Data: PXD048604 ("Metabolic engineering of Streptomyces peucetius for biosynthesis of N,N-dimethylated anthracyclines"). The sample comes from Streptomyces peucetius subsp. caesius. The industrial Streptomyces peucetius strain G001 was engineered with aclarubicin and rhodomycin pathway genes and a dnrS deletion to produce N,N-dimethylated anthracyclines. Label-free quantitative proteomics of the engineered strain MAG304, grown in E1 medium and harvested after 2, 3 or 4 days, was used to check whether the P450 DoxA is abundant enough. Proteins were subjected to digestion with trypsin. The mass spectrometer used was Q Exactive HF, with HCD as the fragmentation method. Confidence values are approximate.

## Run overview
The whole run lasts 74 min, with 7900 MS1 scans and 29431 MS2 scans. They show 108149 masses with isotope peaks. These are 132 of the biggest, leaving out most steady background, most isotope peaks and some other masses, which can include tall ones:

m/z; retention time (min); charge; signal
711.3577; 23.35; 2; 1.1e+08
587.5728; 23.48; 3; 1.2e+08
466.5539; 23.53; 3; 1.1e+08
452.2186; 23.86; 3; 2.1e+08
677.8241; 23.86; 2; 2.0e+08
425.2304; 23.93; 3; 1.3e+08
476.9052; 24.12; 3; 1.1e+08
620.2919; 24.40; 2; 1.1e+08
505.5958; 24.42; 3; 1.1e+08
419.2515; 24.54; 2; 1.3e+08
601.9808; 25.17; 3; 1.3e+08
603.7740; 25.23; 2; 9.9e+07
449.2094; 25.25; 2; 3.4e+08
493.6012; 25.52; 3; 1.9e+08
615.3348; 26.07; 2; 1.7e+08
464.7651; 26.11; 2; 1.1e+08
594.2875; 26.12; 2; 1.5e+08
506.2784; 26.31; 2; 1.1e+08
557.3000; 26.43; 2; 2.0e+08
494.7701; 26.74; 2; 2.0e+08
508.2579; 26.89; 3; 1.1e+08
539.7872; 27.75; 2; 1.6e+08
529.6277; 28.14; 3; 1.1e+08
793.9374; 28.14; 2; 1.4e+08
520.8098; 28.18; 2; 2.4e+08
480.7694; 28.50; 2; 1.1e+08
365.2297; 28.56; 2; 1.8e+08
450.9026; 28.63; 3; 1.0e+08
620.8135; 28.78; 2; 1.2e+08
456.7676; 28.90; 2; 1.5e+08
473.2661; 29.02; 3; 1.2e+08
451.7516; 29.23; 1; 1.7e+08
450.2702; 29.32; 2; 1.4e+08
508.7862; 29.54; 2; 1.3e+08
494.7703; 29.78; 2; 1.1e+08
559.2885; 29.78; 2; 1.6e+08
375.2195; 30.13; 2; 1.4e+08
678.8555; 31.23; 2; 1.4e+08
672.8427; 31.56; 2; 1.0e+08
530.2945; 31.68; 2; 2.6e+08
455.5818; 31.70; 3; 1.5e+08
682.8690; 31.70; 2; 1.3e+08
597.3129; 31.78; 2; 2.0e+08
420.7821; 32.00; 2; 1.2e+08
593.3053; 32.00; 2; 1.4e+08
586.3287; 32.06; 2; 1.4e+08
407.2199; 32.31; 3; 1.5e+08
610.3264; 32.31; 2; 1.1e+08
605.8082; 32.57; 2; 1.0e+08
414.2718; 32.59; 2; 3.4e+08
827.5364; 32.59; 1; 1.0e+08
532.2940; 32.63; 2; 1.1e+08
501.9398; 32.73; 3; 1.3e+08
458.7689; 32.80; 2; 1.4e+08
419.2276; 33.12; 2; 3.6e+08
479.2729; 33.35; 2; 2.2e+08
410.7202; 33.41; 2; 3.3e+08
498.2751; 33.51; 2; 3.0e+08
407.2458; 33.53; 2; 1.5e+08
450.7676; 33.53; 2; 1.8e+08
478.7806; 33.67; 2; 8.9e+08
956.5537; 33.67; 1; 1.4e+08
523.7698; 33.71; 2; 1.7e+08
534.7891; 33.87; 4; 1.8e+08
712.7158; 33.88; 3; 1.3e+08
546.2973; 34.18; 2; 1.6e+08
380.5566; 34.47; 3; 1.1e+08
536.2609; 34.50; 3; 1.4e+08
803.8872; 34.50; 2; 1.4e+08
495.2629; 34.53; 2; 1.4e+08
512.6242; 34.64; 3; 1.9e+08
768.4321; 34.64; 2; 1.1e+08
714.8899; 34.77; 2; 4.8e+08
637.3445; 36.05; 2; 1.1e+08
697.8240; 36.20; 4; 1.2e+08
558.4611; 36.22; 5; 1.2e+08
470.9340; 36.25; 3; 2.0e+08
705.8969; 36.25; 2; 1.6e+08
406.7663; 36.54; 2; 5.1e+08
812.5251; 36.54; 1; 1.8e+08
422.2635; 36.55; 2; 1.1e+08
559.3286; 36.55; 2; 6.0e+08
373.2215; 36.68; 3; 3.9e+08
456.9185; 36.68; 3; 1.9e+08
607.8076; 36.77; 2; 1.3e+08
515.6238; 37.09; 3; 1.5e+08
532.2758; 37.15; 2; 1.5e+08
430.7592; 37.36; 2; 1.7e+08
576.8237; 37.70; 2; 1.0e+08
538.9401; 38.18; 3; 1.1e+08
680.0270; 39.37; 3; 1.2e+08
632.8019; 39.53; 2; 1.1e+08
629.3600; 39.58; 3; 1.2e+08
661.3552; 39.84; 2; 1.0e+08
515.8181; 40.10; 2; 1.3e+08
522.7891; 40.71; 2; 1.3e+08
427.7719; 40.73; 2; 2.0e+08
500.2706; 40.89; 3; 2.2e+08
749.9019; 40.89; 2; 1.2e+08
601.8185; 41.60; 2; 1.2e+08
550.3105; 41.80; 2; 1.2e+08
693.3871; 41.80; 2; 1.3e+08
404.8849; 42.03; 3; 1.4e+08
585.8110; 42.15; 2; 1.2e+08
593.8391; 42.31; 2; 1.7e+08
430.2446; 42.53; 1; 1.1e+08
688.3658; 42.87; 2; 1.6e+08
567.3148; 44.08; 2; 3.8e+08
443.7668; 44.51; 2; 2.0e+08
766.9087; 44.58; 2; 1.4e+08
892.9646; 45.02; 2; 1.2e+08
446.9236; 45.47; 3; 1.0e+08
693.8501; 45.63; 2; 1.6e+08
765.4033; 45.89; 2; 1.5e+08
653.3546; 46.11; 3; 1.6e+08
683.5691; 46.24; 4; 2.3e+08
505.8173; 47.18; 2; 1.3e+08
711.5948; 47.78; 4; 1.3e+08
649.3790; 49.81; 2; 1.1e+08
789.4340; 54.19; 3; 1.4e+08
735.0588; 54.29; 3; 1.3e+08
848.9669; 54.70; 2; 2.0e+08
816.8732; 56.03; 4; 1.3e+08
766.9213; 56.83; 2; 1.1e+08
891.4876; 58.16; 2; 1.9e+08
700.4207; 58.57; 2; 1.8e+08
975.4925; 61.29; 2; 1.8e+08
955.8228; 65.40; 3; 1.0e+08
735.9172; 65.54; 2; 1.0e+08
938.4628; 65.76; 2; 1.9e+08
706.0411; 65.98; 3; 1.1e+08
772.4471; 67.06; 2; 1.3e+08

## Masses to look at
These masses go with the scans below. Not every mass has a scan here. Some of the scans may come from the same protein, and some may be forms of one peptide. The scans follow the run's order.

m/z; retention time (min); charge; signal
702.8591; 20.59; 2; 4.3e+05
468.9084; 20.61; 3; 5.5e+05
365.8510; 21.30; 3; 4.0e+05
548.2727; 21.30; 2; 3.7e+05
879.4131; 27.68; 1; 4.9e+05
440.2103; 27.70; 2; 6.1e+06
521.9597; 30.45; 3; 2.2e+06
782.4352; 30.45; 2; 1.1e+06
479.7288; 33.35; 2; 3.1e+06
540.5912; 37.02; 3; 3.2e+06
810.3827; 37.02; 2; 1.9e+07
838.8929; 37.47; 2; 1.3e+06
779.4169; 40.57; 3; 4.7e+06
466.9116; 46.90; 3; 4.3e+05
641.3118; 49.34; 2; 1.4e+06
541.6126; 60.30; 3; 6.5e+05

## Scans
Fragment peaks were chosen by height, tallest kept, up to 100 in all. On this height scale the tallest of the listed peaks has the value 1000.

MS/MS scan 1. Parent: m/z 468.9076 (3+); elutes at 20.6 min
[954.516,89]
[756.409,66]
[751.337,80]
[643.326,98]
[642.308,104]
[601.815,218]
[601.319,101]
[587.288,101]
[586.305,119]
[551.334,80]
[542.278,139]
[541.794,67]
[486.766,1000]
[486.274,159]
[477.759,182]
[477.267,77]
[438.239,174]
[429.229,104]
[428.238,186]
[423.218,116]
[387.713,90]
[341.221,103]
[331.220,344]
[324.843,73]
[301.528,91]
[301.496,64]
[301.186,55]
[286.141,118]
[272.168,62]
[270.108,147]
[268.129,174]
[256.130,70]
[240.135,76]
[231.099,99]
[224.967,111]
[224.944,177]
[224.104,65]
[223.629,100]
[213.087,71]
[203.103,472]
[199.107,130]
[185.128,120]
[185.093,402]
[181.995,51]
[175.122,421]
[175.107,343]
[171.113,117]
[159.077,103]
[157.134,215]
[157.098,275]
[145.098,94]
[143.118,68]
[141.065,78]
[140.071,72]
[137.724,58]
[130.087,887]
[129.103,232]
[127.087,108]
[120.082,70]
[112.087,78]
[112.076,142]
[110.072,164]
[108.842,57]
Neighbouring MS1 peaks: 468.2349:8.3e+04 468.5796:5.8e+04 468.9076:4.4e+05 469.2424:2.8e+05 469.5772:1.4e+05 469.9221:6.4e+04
Explained peaks: imm R-NH3 = 112.087, TG-H2O internal = 141.065, GI-CO internal = 143.118, TG internal = 159.077, GI internal = 171.113, a2 = 175.107, y1 = 175.122, b2-H2O = 185.093, PT internal = 199.107, b2 = 203.103, TE-H2O internal = 213.087, y3^2+ = 223.629, TE internal = 231.099, PTG internal = 256.130, b3-H2O = 286.141, y2 = 331.220, y7^2+ = 387.713, y3-H2O = 428.238, y3-NH3 = 429.229, y8^2+ = 438.239, y9-H2O^2+ = 477.759, y9^2+ = 486.766, y10-H2O^2+ = 542.278, y5-H2O = 586.305, y5-NH3 = 587.288, y11^2+ = 601.815, y12-H2O^2+ = 643.326, y7-H2O = 756.409, y9-H2O = 954.516
Hits:
1. TTTEPTGISAN[+0.9840]RR, highly likely, 95%

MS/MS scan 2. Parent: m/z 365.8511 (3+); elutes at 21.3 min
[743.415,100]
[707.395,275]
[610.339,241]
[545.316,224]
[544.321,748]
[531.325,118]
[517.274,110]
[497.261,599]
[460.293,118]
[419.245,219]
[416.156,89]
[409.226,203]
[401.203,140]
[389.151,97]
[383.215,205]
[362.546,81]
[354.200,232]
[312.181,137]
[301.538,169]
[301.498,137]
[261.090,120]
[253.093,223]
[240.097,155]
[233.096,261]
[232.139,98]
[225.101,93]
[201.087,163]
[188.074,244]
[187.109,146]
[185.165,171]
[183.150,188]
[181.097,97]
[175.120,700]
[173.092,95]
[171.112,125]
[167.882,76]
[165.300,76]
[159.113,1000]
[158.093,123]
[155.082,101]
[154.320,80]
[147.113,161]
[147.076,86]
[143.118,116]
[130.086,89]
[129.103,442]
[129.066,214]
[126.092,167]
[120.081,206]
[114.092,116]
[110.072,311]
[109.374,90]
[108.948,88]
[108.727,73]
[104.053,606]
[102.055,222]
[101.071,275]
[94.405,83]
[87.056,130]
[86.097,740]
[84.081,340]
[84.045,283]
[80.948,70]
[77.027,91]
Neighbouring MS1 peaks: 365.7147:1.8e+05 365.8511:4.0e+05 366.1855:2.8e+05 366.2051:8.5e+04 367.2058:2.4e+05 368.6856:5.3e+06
Explained peaks: imm E-H2O = 84.045, imm L/I = 86.097, imm N = 87.056, imm Q = 101.071, imm E = 102.055, imm M = 104.053, imm H = 110.072, y1-NH3 = 158.093, y1 = 175.120, a2 = 233.096, b2 = 261.090, y2 = 312.181, y6^2+ = 354.200, y3 = 383.215, b3 = 389.151, y4 = 497.261, y5 = 610.339, y6 = 707.395
Hits:
1. MEQPLNAHR, almost certain, 99%
From: biotin carboxylase (OGH68_23045, A0ABY6IAS3)

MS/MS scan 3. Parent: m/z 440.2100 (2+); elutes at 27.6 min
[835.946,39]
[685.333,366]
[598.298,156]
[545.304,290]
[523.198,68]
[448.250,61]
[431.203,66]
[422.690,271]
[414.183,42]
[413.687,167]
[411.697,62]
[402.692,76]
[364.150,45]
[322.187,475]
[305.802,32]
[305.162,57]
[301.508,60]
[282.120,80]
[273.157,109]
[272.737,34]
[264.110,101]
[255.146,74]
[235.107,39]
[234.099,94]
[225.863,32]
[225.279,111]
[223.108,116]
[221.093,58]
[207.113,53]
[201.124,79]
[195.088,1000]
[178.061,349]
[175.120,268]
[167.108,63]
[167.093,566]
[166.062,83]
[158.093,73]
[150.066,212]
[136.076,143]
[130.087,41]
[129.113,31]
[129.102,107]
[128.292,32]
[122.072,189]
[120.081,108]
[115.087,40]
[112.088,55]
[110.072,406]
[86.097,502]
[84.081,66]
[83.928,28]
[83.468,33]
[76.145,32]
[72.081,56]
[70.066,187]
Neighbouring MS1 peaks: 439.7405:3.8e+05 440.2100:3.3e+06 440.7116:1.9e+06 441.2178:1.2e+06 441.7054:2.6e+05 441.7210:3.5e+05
Explained peaks: imm H = 110.072, imm R-NH3 = 112.088, imm F = 120.081, imm R = 129.113, y1-NH3 = 158.093, a2 = 167.093, y1 = 175.120, b2 = 195.088, SF-CO internal = 207.113, SF internal = 235.107, b3-H2O = 264.110, b3 = 282.120, y2-NH3 = 305.162, y2 = 322.187, SFE internal = 364.150, y6-H2O^2+ = 402.692, y6^2+ = 411.697, p-H2O^2+ = 431.203, y4 = 598.298, y5 = 685.333
Hits:
1. GHSFEFR, almost certain, 99%
From: biotin carboxylase (OGH68_23045, A0ABY6IAS3)

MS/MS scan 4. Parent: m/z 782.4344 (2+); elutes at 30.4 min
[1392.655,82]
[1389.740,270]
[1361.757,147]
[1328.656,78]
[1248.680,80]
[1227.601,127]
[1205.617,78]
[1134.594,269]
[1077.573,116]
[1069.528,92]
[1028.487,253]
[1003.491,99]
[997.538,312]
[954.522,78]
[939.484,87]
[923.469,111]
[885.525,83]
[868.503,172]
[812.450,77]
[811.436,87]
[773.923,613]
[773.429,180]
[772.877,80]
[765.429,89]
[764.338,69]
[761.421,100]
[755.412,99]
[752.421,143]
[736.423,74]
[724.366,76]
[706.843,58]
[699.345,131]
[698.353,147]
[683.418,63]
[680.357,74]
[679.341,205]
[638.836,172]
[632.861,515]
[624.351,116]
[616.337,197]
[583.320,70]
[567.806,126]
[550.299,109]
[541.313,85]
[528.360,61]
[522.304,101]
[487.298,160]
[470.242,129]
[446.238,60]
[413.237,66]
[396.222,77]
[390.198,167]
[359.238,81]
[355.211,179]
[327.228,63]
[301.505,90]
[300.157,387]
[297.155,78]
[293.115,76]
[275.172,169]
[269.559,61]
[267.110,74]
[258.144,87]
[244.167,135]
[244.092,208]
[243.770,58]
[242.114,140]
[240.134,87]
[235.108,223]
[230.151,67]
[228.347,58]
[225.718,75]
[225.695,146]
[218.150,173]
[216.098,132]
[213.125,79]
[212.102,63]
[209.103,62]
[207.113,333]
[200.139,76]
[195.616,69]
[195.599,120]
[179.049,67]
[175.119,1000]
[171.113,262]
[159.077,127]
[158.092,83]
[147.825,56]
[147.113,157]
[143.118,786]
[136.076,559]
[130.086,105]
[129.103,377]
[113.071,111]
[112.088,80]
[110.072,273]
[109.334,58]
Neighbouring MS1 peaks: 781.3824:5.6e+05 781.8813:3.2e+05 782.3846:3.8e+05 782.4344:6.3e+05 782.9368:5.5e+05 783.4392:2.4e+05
Explained peaks: imm H = 110.072, imm R-NH3 = 112.088, a2 = 143.118, y1-NH3 = 158.092, b2 = 171.113, y1 = 175.119, HE internal = 267.110, b3 = 300.157, y3 = 359.238, b4 = 413.237, y4 = 487.298, a5 = 522.304, b5 = 550.299, y9-NH3^2+ = 567.806, y5 = 616.337, y10-NH3^2+ = 624.351, y10^2+ = 632.861, b11^2+ = 638.836, b6 = 679.341, y6-NH3 = 755.412, p-H2O^2+ = 773.429, p-NH3^2+ = 773.923, y7-NH3 = 868.503, y7 = 885.525, y8-NH3 = 997.538, b9 = 1077.573, y9-NH3 = 1134.594, b10 = 1205.617, a12 = 1361.757, b12 = 1389.740
Hits:
1. VAELHEIREQALR, almost certain, 99%

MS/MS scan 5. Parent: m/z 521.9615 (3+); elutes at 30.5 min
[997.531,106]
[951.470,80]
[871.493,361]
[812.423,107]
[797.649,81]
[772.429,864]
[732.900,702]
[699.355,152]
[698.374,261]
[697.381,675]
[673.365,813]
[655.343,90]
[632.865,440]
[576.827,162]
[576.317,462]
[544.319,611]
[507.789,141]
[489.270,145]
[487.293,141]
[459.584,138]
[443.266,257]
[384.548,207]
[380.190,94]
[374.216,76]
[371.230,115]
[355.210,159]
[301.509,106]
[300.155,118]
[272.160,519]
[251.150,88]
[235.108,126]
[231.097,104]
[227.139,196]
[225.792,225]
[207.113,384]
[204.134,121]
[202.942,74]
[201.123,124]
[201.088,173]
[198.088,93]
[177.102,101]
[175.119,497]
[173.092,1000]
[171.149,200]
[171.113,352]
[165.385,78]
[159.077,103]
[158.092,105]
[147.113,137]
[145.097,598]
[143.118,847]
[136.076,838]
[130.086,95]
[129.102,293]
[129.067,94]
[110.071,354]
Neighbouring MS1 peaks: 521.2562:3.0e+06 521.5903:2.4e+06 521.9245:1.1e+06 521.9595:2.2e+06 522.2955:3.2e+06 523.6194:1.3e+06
The same neutral mass as scan 4, in a different charge state and at about the same time. Recurring here: that scan's b2, b3, y1, y4 and y10^2+.
Explained peaks: imm H = 110.071, a2 = 143.118, y1-NH3 = 158.092, b2 = 171.113, AE-CO internal = 173.092, y1 = 175.119, AE internal = 201.088, LH internal = 251.150, a3 = 272.160, b3 = 300.155, ELH internal = 380.190, y7^2+ = 443.266, y4 = 487.293, y8^2+ = 507.789, y9^2+ = 576.317, y10^2+ = 632.865, y11^2+ = 697.381, y12^2+ = 732.900, y8-NH3 = 997.531
Hits:
1. VAELHEIREQALR, almost certain, 99%

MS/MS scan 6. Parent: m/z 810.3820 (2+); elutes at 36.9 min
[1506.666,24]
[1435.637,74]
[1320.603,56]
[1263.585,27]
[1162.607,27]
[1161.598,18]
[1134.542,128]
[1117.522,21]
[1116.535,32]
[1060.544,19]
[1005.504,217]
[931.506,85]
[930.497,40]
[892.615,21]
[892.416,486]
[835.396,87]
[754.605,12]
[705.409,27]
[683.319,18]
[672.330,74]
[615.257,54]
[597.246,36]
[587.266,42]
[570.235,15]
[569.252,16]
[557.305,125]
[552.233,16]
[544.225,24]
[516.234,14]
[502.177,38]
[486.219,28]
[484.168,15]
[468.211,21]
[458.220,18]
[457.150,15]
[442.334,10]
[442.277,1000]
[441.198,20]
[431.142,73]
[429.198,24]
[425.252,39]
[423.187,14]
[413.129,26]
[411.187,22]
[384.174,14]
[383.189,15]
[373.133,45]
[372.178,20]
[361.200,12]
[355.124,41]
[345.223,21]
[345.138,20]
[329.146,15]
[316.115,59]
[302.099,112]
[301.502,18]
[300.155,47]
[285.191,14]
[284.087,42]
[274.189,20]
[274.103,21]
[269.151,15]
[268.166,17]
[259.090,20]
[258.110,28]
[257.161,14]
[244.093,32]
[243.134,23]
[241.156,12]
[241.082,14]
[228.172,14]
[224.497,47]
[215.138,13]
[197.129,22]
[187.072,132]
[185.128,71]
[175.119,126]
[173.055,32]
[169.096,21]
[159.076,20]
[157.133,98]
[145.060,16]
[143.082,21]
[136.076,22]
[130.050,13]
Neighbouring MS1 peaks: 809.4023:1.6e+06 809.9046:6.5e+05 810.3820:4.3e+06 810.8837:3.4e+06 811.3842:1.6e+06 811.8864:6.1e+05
Explained peaks: imm Y = 136.076, DG-CO internal = 145.060, a2 = 157.133, AD-CO internal = 159.076, PA internal = 169.096, DG internal = 173.055, y1 = 175.119, b2 = 185.128, AD internal = 187.072, EL-CO internal = 215.138, EL internal = 243.134, ADG internal = 244.093, y2-NH3 = 257.161, PAV internal = 268.166, y2 = 274.189, DGE-H2O internal = 284.087, b3 = 300.155, DGE internal = 302.099, GEE internal = 316.115, y3 = 345.223, EEL internal = 372.178, ADGE internal = 373.133, y4-NH3 = 425.252, GEEL internal = 429.198, DGEE internal = 431.142, y4 = 442.277, b5-H2O = 468.211, b5 = 486.219, y5 = 557.305, a6 = 587.266, b6-H2O = 597.246, b6 = 615.257, y6 = 672.330, y7 = 835.396, y8 = 892.416, y9 = 1005.504, y10-H2O = 1116.535, y10-NH3 = 1117.522, y10 = 1134.542, y11 = 1263.585, y12 = 1320.603, y13 = 1435.637, y14 = 1506.666
Hits:
1. IADGEELGYDDPAVR, almost certain, 99%
From: biotin carboxylase (OGH68_23045, A0ABY6IAS3)

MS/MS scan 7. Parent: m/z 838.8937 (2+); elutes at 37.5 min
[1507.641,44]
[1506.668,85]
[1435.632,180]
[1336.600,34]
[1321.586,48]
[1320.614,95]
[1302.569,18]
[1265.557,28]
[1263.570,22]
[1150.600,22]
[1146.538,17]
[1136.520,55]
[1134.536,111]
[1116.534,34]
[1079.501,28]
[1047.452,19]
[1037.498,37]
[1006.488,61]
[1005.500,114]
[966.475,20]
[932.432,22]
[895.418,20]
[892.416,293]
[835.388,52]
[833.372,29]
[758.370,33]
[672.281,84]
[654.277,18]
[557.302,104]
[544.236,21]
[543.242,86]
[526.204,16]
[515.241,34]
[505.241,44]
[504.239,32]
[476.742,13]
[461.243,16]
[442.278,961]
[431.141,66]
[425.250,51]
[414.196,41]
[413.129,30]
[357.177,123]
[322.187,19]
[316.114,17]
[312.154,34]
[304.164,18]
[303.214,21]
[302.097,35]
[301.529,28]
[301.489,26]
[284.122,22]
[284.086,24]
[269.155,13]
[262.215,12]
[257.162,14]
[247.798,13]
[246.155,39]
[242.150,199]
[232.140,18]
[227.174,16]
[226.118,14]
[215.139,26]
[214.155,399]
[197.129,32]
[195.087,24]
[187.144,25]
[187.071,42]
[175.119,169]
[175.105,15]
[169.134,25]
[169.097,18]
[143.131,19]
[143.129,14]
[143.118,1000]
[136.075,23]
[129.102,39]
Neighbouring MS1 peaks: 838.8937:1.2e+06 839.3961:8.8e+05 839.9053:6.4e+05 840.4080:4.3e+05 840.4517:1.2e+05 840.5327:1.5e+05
Against scan 6, this peptide measures about 57.02 Da heavier. The peaks in common include that scan's y7, y8, y9, y10, y11, y12, y13 and y14. Shifted by that mass: that scan's b2 to 242.150, b3 to 357.177, b5 to 543.242, b6 to 672.281.
Explained peaks: imm Y = 136.075, a1 = 143.118, PA internal = 169.097, y1 = 175.119, AD internal = 187.071, a2 = 214.155, b2 = 242.150, y2-NH3 = 257.162, DGE-H2O internal = 284.086, DPA internal = 284.122, DGE internal = 302.097, GEE internal = 316.114, b3 = 357.177, b4 = 414.196, y4-NH3 = 425.250, DGEE internal = 431.141, y4 = 442.278, b5 = 543.242, y5 = 557.302, b6-H2O = 654.277, b6 = 672.281, y7 = 835.388, y8 = 892.416, y9 = 1005.500, y10-H2O = 1116.534, y10 = 1134.536, y11 = 1263.570, y12 = 1320.614, y13 = 1435.632, y14 = 1506.668
Hits:
1. [+57.0215]-IADGEELGYDDPAVR, highly likely, 85%
2. other, less likely, 15%
From: biotin carboxylase (OGH68_23045, A0ABY6IAS3)

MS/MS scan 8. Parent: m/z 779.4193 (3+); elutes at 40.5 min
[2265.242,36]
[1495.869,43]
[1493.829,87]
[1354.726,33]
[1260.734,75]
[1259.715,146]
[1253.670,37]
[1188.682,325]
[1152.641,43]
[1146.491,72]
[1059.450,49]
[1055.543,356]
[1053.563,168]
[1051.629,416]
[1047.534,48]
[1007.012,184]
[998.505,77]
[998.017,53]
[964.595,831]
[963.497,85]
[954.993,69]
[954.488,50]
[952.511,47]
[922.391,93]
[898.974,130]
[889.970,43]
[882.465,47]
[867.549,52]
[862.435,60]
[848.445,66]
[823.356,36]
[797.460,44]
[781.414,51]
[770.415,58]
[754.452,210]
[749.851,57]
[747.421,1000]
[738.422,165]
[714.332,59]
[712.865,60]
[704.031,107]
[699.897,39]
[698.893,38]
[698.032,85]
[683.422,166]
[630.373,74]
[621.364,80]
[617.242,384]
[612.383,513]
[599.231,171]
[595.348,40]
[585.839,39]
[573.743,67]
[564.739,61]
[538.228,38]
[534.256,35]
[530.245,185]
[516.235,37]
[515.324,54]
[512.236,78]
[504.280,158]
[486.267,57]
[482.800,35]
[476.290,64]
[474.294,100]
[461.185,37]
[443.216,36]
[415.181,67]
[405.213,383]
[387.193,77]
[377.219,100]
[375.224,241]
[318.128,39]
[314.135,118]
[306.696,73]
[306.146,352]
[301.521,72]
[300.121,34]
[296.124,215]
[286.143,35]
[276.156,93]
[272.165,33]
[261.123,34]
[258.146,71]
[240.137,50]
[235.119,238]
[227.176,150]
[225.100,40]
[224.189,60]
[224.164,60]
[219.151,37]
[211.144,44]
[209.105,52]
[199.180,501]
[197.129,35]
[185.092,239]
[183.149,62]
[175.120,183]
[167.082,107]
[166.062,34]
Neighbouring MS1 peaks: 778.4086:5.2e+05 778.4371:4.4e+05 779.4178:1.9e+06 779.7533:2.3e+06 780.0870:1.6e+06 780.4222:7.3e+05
Explained peaks: PS-H2O internal = 167.082, y1 = 175.120, LP-CO internal = 183.149, PS internal = 185.092, a2 = 199.180, HA internal = 209.105, LP internal = 211.144, HS internal = 225.100, b2 = 227.176, PH internal = 235.119, PSE-H2O internal = 296.124, SDP internal = 300.121, y6^2+ = 306.696, PSE internal = 314.135, SET internal = 318.128, PSET internal = 415.181, PHAH internal = 443.216, y10-NH3^2+ = 474.294, y10^2+ = 482.800, y5 = 515.324, PHAHS internal = 530.245, y12-H2O^2+ = 585.839, y6-NH3 = 595.348, y6 = 612.383, PSETSD internal = 617.242, y13-H2O^2+ = 621.364, y13^2+ = 630.373, y7 = 683.422, y14^2+ = 698.893, y21^3+ = 704.031, y15-H2O^2+ = 738.422, y15^2+ = 747.421, y8 = 754.452, y17^2+ = 848.445, y9 = 867.549, y18-H2O^2+ = 889.970, y18^2+ = 898.974, y19-H2O^2+ = 954.488, y19-NH3^2+ = 954.993, y19^2+ = 963.497, y10 = 964.595, y20-H2O^2+ = 998.017, y20-NH3^2+ = 998.505, y20^2+ = 1007.012, y11 = 1051.629, y21^2+ = 1055.543, y12 = 1188.682, y13 = 1259.715, y15 = 1493.829
Hits:
1. ILPSETSDPHAHSPLAAPGVALR, almost certain, 99%

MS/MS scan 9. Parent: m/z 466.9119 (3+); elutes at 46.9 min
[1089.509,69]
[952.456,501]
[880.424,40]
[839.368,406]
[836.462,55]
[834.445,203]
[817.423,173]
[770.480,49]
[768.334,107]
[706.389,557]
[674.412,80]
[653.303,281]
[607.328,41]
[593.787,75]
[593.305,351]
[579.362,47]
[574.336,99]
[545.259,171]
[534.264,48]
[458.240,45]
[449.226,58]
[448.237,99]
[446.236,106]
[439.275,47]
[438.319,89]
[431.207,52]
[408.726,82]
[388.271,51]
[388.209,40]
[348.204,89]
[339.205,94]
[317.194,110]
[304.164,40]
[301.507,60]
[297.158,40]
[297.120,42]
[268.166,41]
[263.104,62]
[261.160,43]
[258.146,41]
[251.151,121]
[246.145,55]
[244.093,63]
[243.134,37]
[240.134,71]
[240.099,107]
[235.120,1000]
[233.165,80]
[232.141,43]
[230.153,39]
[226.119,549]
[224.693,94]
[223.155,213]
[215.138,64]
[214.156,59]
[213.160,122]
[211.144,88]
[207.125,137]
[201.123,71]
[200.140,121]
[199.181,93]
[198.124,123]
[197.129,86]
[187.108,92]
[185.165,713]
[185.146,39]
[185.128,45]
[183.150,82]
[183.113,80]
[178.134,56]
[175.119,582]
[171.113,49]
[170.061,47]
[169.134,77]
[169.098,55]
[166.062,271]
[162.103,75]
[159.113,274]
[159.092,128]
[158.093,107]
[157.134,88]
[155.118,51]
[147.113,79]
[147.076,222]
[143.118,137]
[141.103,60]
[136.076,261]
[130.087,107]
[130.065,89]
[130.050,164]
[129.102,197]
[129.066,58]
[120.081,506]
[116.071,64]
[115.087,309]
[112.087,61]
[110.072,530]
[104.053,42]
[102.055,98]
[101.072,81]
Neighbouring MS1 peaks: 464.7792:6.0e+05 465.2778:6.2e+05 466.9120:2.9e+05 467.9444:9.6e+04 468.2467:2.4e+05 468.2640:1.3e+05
Explained peaks: imm E = 102.055, imm H = 110.072, imm R-NH3 = 112.087, imm Y = 136.076, y1-NH3 = 158.093, imm W = 159.092, y1 = 175.119, a2 = 185.165, b2 = 213.160, y2 = 304.164, LPH internal = 348.204, PHIAD internal = 534.264, y8^2+ = 545.259, y9^2+ = 593.787, y4 = 653.303, y5 = 768.334, y6 = 839.368, y7 = 952.456, y8 = 1089.509
Hits:
1. VLPHIADWYER, almost certain, 99%
From: Acyl-CoA dehydrogenase family protein (OGH68_07505, A0ABY6I2X1)

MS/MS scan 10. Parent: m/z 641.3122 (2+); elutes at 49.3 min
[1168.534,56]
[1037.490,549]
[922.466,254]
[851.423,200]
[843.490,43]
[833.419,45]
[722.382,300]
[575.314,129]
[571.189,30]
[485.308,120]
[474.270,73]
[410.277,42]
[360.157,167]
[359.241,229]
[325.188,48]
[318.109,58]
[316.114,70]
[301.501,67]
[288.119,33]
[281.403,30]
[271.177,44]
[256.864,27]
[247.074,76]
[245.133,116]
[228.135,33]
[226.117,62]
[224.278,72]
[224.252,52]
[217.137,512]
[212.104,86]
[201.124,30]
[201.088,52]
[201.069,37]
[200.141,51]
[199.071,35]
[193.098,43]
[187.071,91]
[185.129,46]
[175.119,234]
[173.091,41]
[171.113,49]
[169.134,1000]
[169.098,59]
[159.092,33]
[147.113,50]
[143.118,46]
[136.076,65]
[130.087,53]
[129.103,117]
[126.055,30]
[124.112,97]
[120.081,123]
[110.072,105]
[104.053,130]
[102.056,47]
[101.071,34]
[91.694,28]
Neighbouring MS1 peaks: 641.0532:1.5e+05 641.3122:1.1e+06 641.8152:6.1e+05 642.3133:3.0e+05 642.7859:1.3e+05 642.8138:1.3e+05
Explained peaks: imm E = 102.056, imm M = 104.053, imm F = 120.081, AE-CO internal = 173.091, y1 = 175.119, AL internal = 185.129, DA internal = 187.071, AE internal = 201.088, a2 = 217.137, b2 = 245.133, MD internal = 247.074, y2-NH3 = 271.177, TDA internal = 288.119, DAE internal = 316.114, y3 = 359.241, b3 = 360.157, y4 = 474.270, y5 = 575.314, y6 = 722.382, y7-H2O = 833.419, y7 = 851.423, y8 = 922.466, y9 = 1037.490, y10 = 1168.534
Hits:
1. LMDAEFTDALR, almost certain, 99%

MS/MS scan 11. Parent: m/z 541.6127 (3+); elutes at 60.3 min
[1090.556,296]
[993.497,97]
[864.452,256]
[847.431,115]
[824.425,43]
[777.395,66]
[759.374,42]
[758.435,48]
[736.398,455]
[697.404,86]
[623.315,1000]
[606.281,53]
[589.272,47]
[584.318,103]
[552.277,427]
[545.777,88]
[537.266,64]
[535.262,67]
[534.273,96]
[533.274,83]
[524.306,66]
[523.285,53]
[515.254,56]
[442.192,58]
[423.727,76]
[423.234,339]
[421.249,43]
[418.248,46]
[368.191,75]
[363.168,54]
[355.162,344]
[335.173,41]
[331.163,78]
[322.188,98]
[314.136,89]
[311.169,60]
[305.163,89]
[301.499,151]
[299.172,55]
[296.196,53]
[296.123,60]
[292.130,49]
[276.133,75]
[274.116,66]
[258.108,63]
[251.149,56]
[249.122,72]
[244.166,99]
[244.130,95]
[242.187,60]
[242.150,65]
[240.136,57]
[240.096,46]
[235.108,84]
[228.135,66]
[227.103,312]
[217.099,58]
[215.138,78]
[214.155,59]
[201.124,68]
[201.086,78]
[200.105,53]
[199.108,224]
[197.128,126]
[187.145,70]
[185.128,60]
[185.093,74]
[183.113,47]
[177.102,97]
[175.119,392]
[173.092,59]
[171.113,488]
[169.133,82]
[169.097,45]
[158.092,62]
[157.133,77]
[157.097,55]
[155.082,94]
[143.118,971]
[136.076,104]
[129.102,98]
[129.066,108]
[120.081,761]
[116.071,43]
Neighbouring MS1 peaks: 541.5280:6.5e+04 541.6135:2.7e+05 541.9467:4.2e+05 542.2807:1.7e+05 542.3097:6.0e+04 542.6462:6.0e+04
Explained peaks: imm F = 120.081, AG internal = 129.066, a2 = 143.118, SP-CO internal = 157.097, IA-CO internal = 157.133, y1-NH3 = 158.092, b2 = 171.113, AE-CO internal = 173.092, y1 = 175.119, SP internal = 185.093, IA internal = 185.128, PE-CO internal = 199.108, AE internal = 201.086, a3 = 214.155, FS-H2O internal = 217.099, PE internal = 227.103, VAG internal = 228.135, FS internal = 235.108, EQ-H2O internal = 240.096, b3 = 242.150, TF internal = 249.122, EQ internal = 258.108, GFS-H2O internal = 274.116, AGF internal = 276.133, GFS internal = 292.130, SPE-H2O internal = 296.123, b4 = 299.172, y2-NH3 = 305.163, SPE internal = 314.136, y2 = 322.188, PEQ internal = 355.162, AGFS internal = 363.168, y3 = 423.234, y7-H2O^2+ = 423.727, SPEQ internal = 442.192, b6 = 533.274, y4-H2O = 534.273, y9-NH3^2+ = 537.266, y9^2+ = 545.777, y4 = 552.277, y5 = 623.315, y6 = 736.398, b8 = 759.374, y7-NH3 = 847.431, y7 = 864.452, y8 = 993.497, y9 = 1090.556
Hits:
1. AVAGFSPEQIAETFR, almost certain, 99%

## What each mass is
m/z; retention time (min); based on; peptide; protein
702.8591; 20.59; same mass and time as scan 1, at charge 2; TTTEPTGISAN[+0.9840]RR; -
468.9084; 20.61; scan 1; TTTEPTGISAN[+0.9840]RR; -
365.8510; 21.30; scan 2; MEQPLNAHR; biotin carboxylase (A0ABY6IAS3)
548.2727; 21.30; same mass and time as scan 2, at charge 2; MEQPLNAHR; biotin carboxylase (A0ABY6IAS3)
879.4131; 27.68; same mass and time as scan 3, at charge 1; GHSFEFR; biotin carboxylase (A0ABY6IAS3)
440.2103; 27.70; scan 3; GHSFEFR; biotin carboxylase (A0ABY6IAS3)
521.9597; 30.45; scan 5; VAELHEIREQALR; -
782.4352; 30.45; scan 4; VAELHEIREQALR; -
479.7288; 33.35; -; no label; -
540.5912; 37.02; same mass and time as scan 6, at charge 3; IADGEELGYDDPAVR; biotin carboxylase (A0ABY6IAS3)
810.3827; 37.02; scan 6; IADGEELGYDDPAVR; biotin carboxylase (A0ABY6IAS3)
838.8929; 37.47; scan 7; [+57.0215]-IADGEELGYDDPAVR; biotin carboxylase (A0ABY6IAS3)
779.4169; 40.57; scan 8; ILPSETSDPHAHSPLAAPGVALR; -
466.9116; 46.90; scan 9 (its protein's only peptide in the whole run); VLPHIADWYER; Acyl-CoA dehydrogenase family protein (A0ABY6I2X1) (rests on one peptide)
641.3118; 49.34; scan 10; LMDAEFTDALR; -
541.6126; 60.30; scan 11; AVAGFSPEQIAETFR; -

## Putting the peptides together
- Scans 2, 3, 6 and 7: 3 peptides of biotin carboxylase (OGH68_23045, A0ABY6IAS3). These scans cover residues 314-335 and 549-557 of its 583 residues.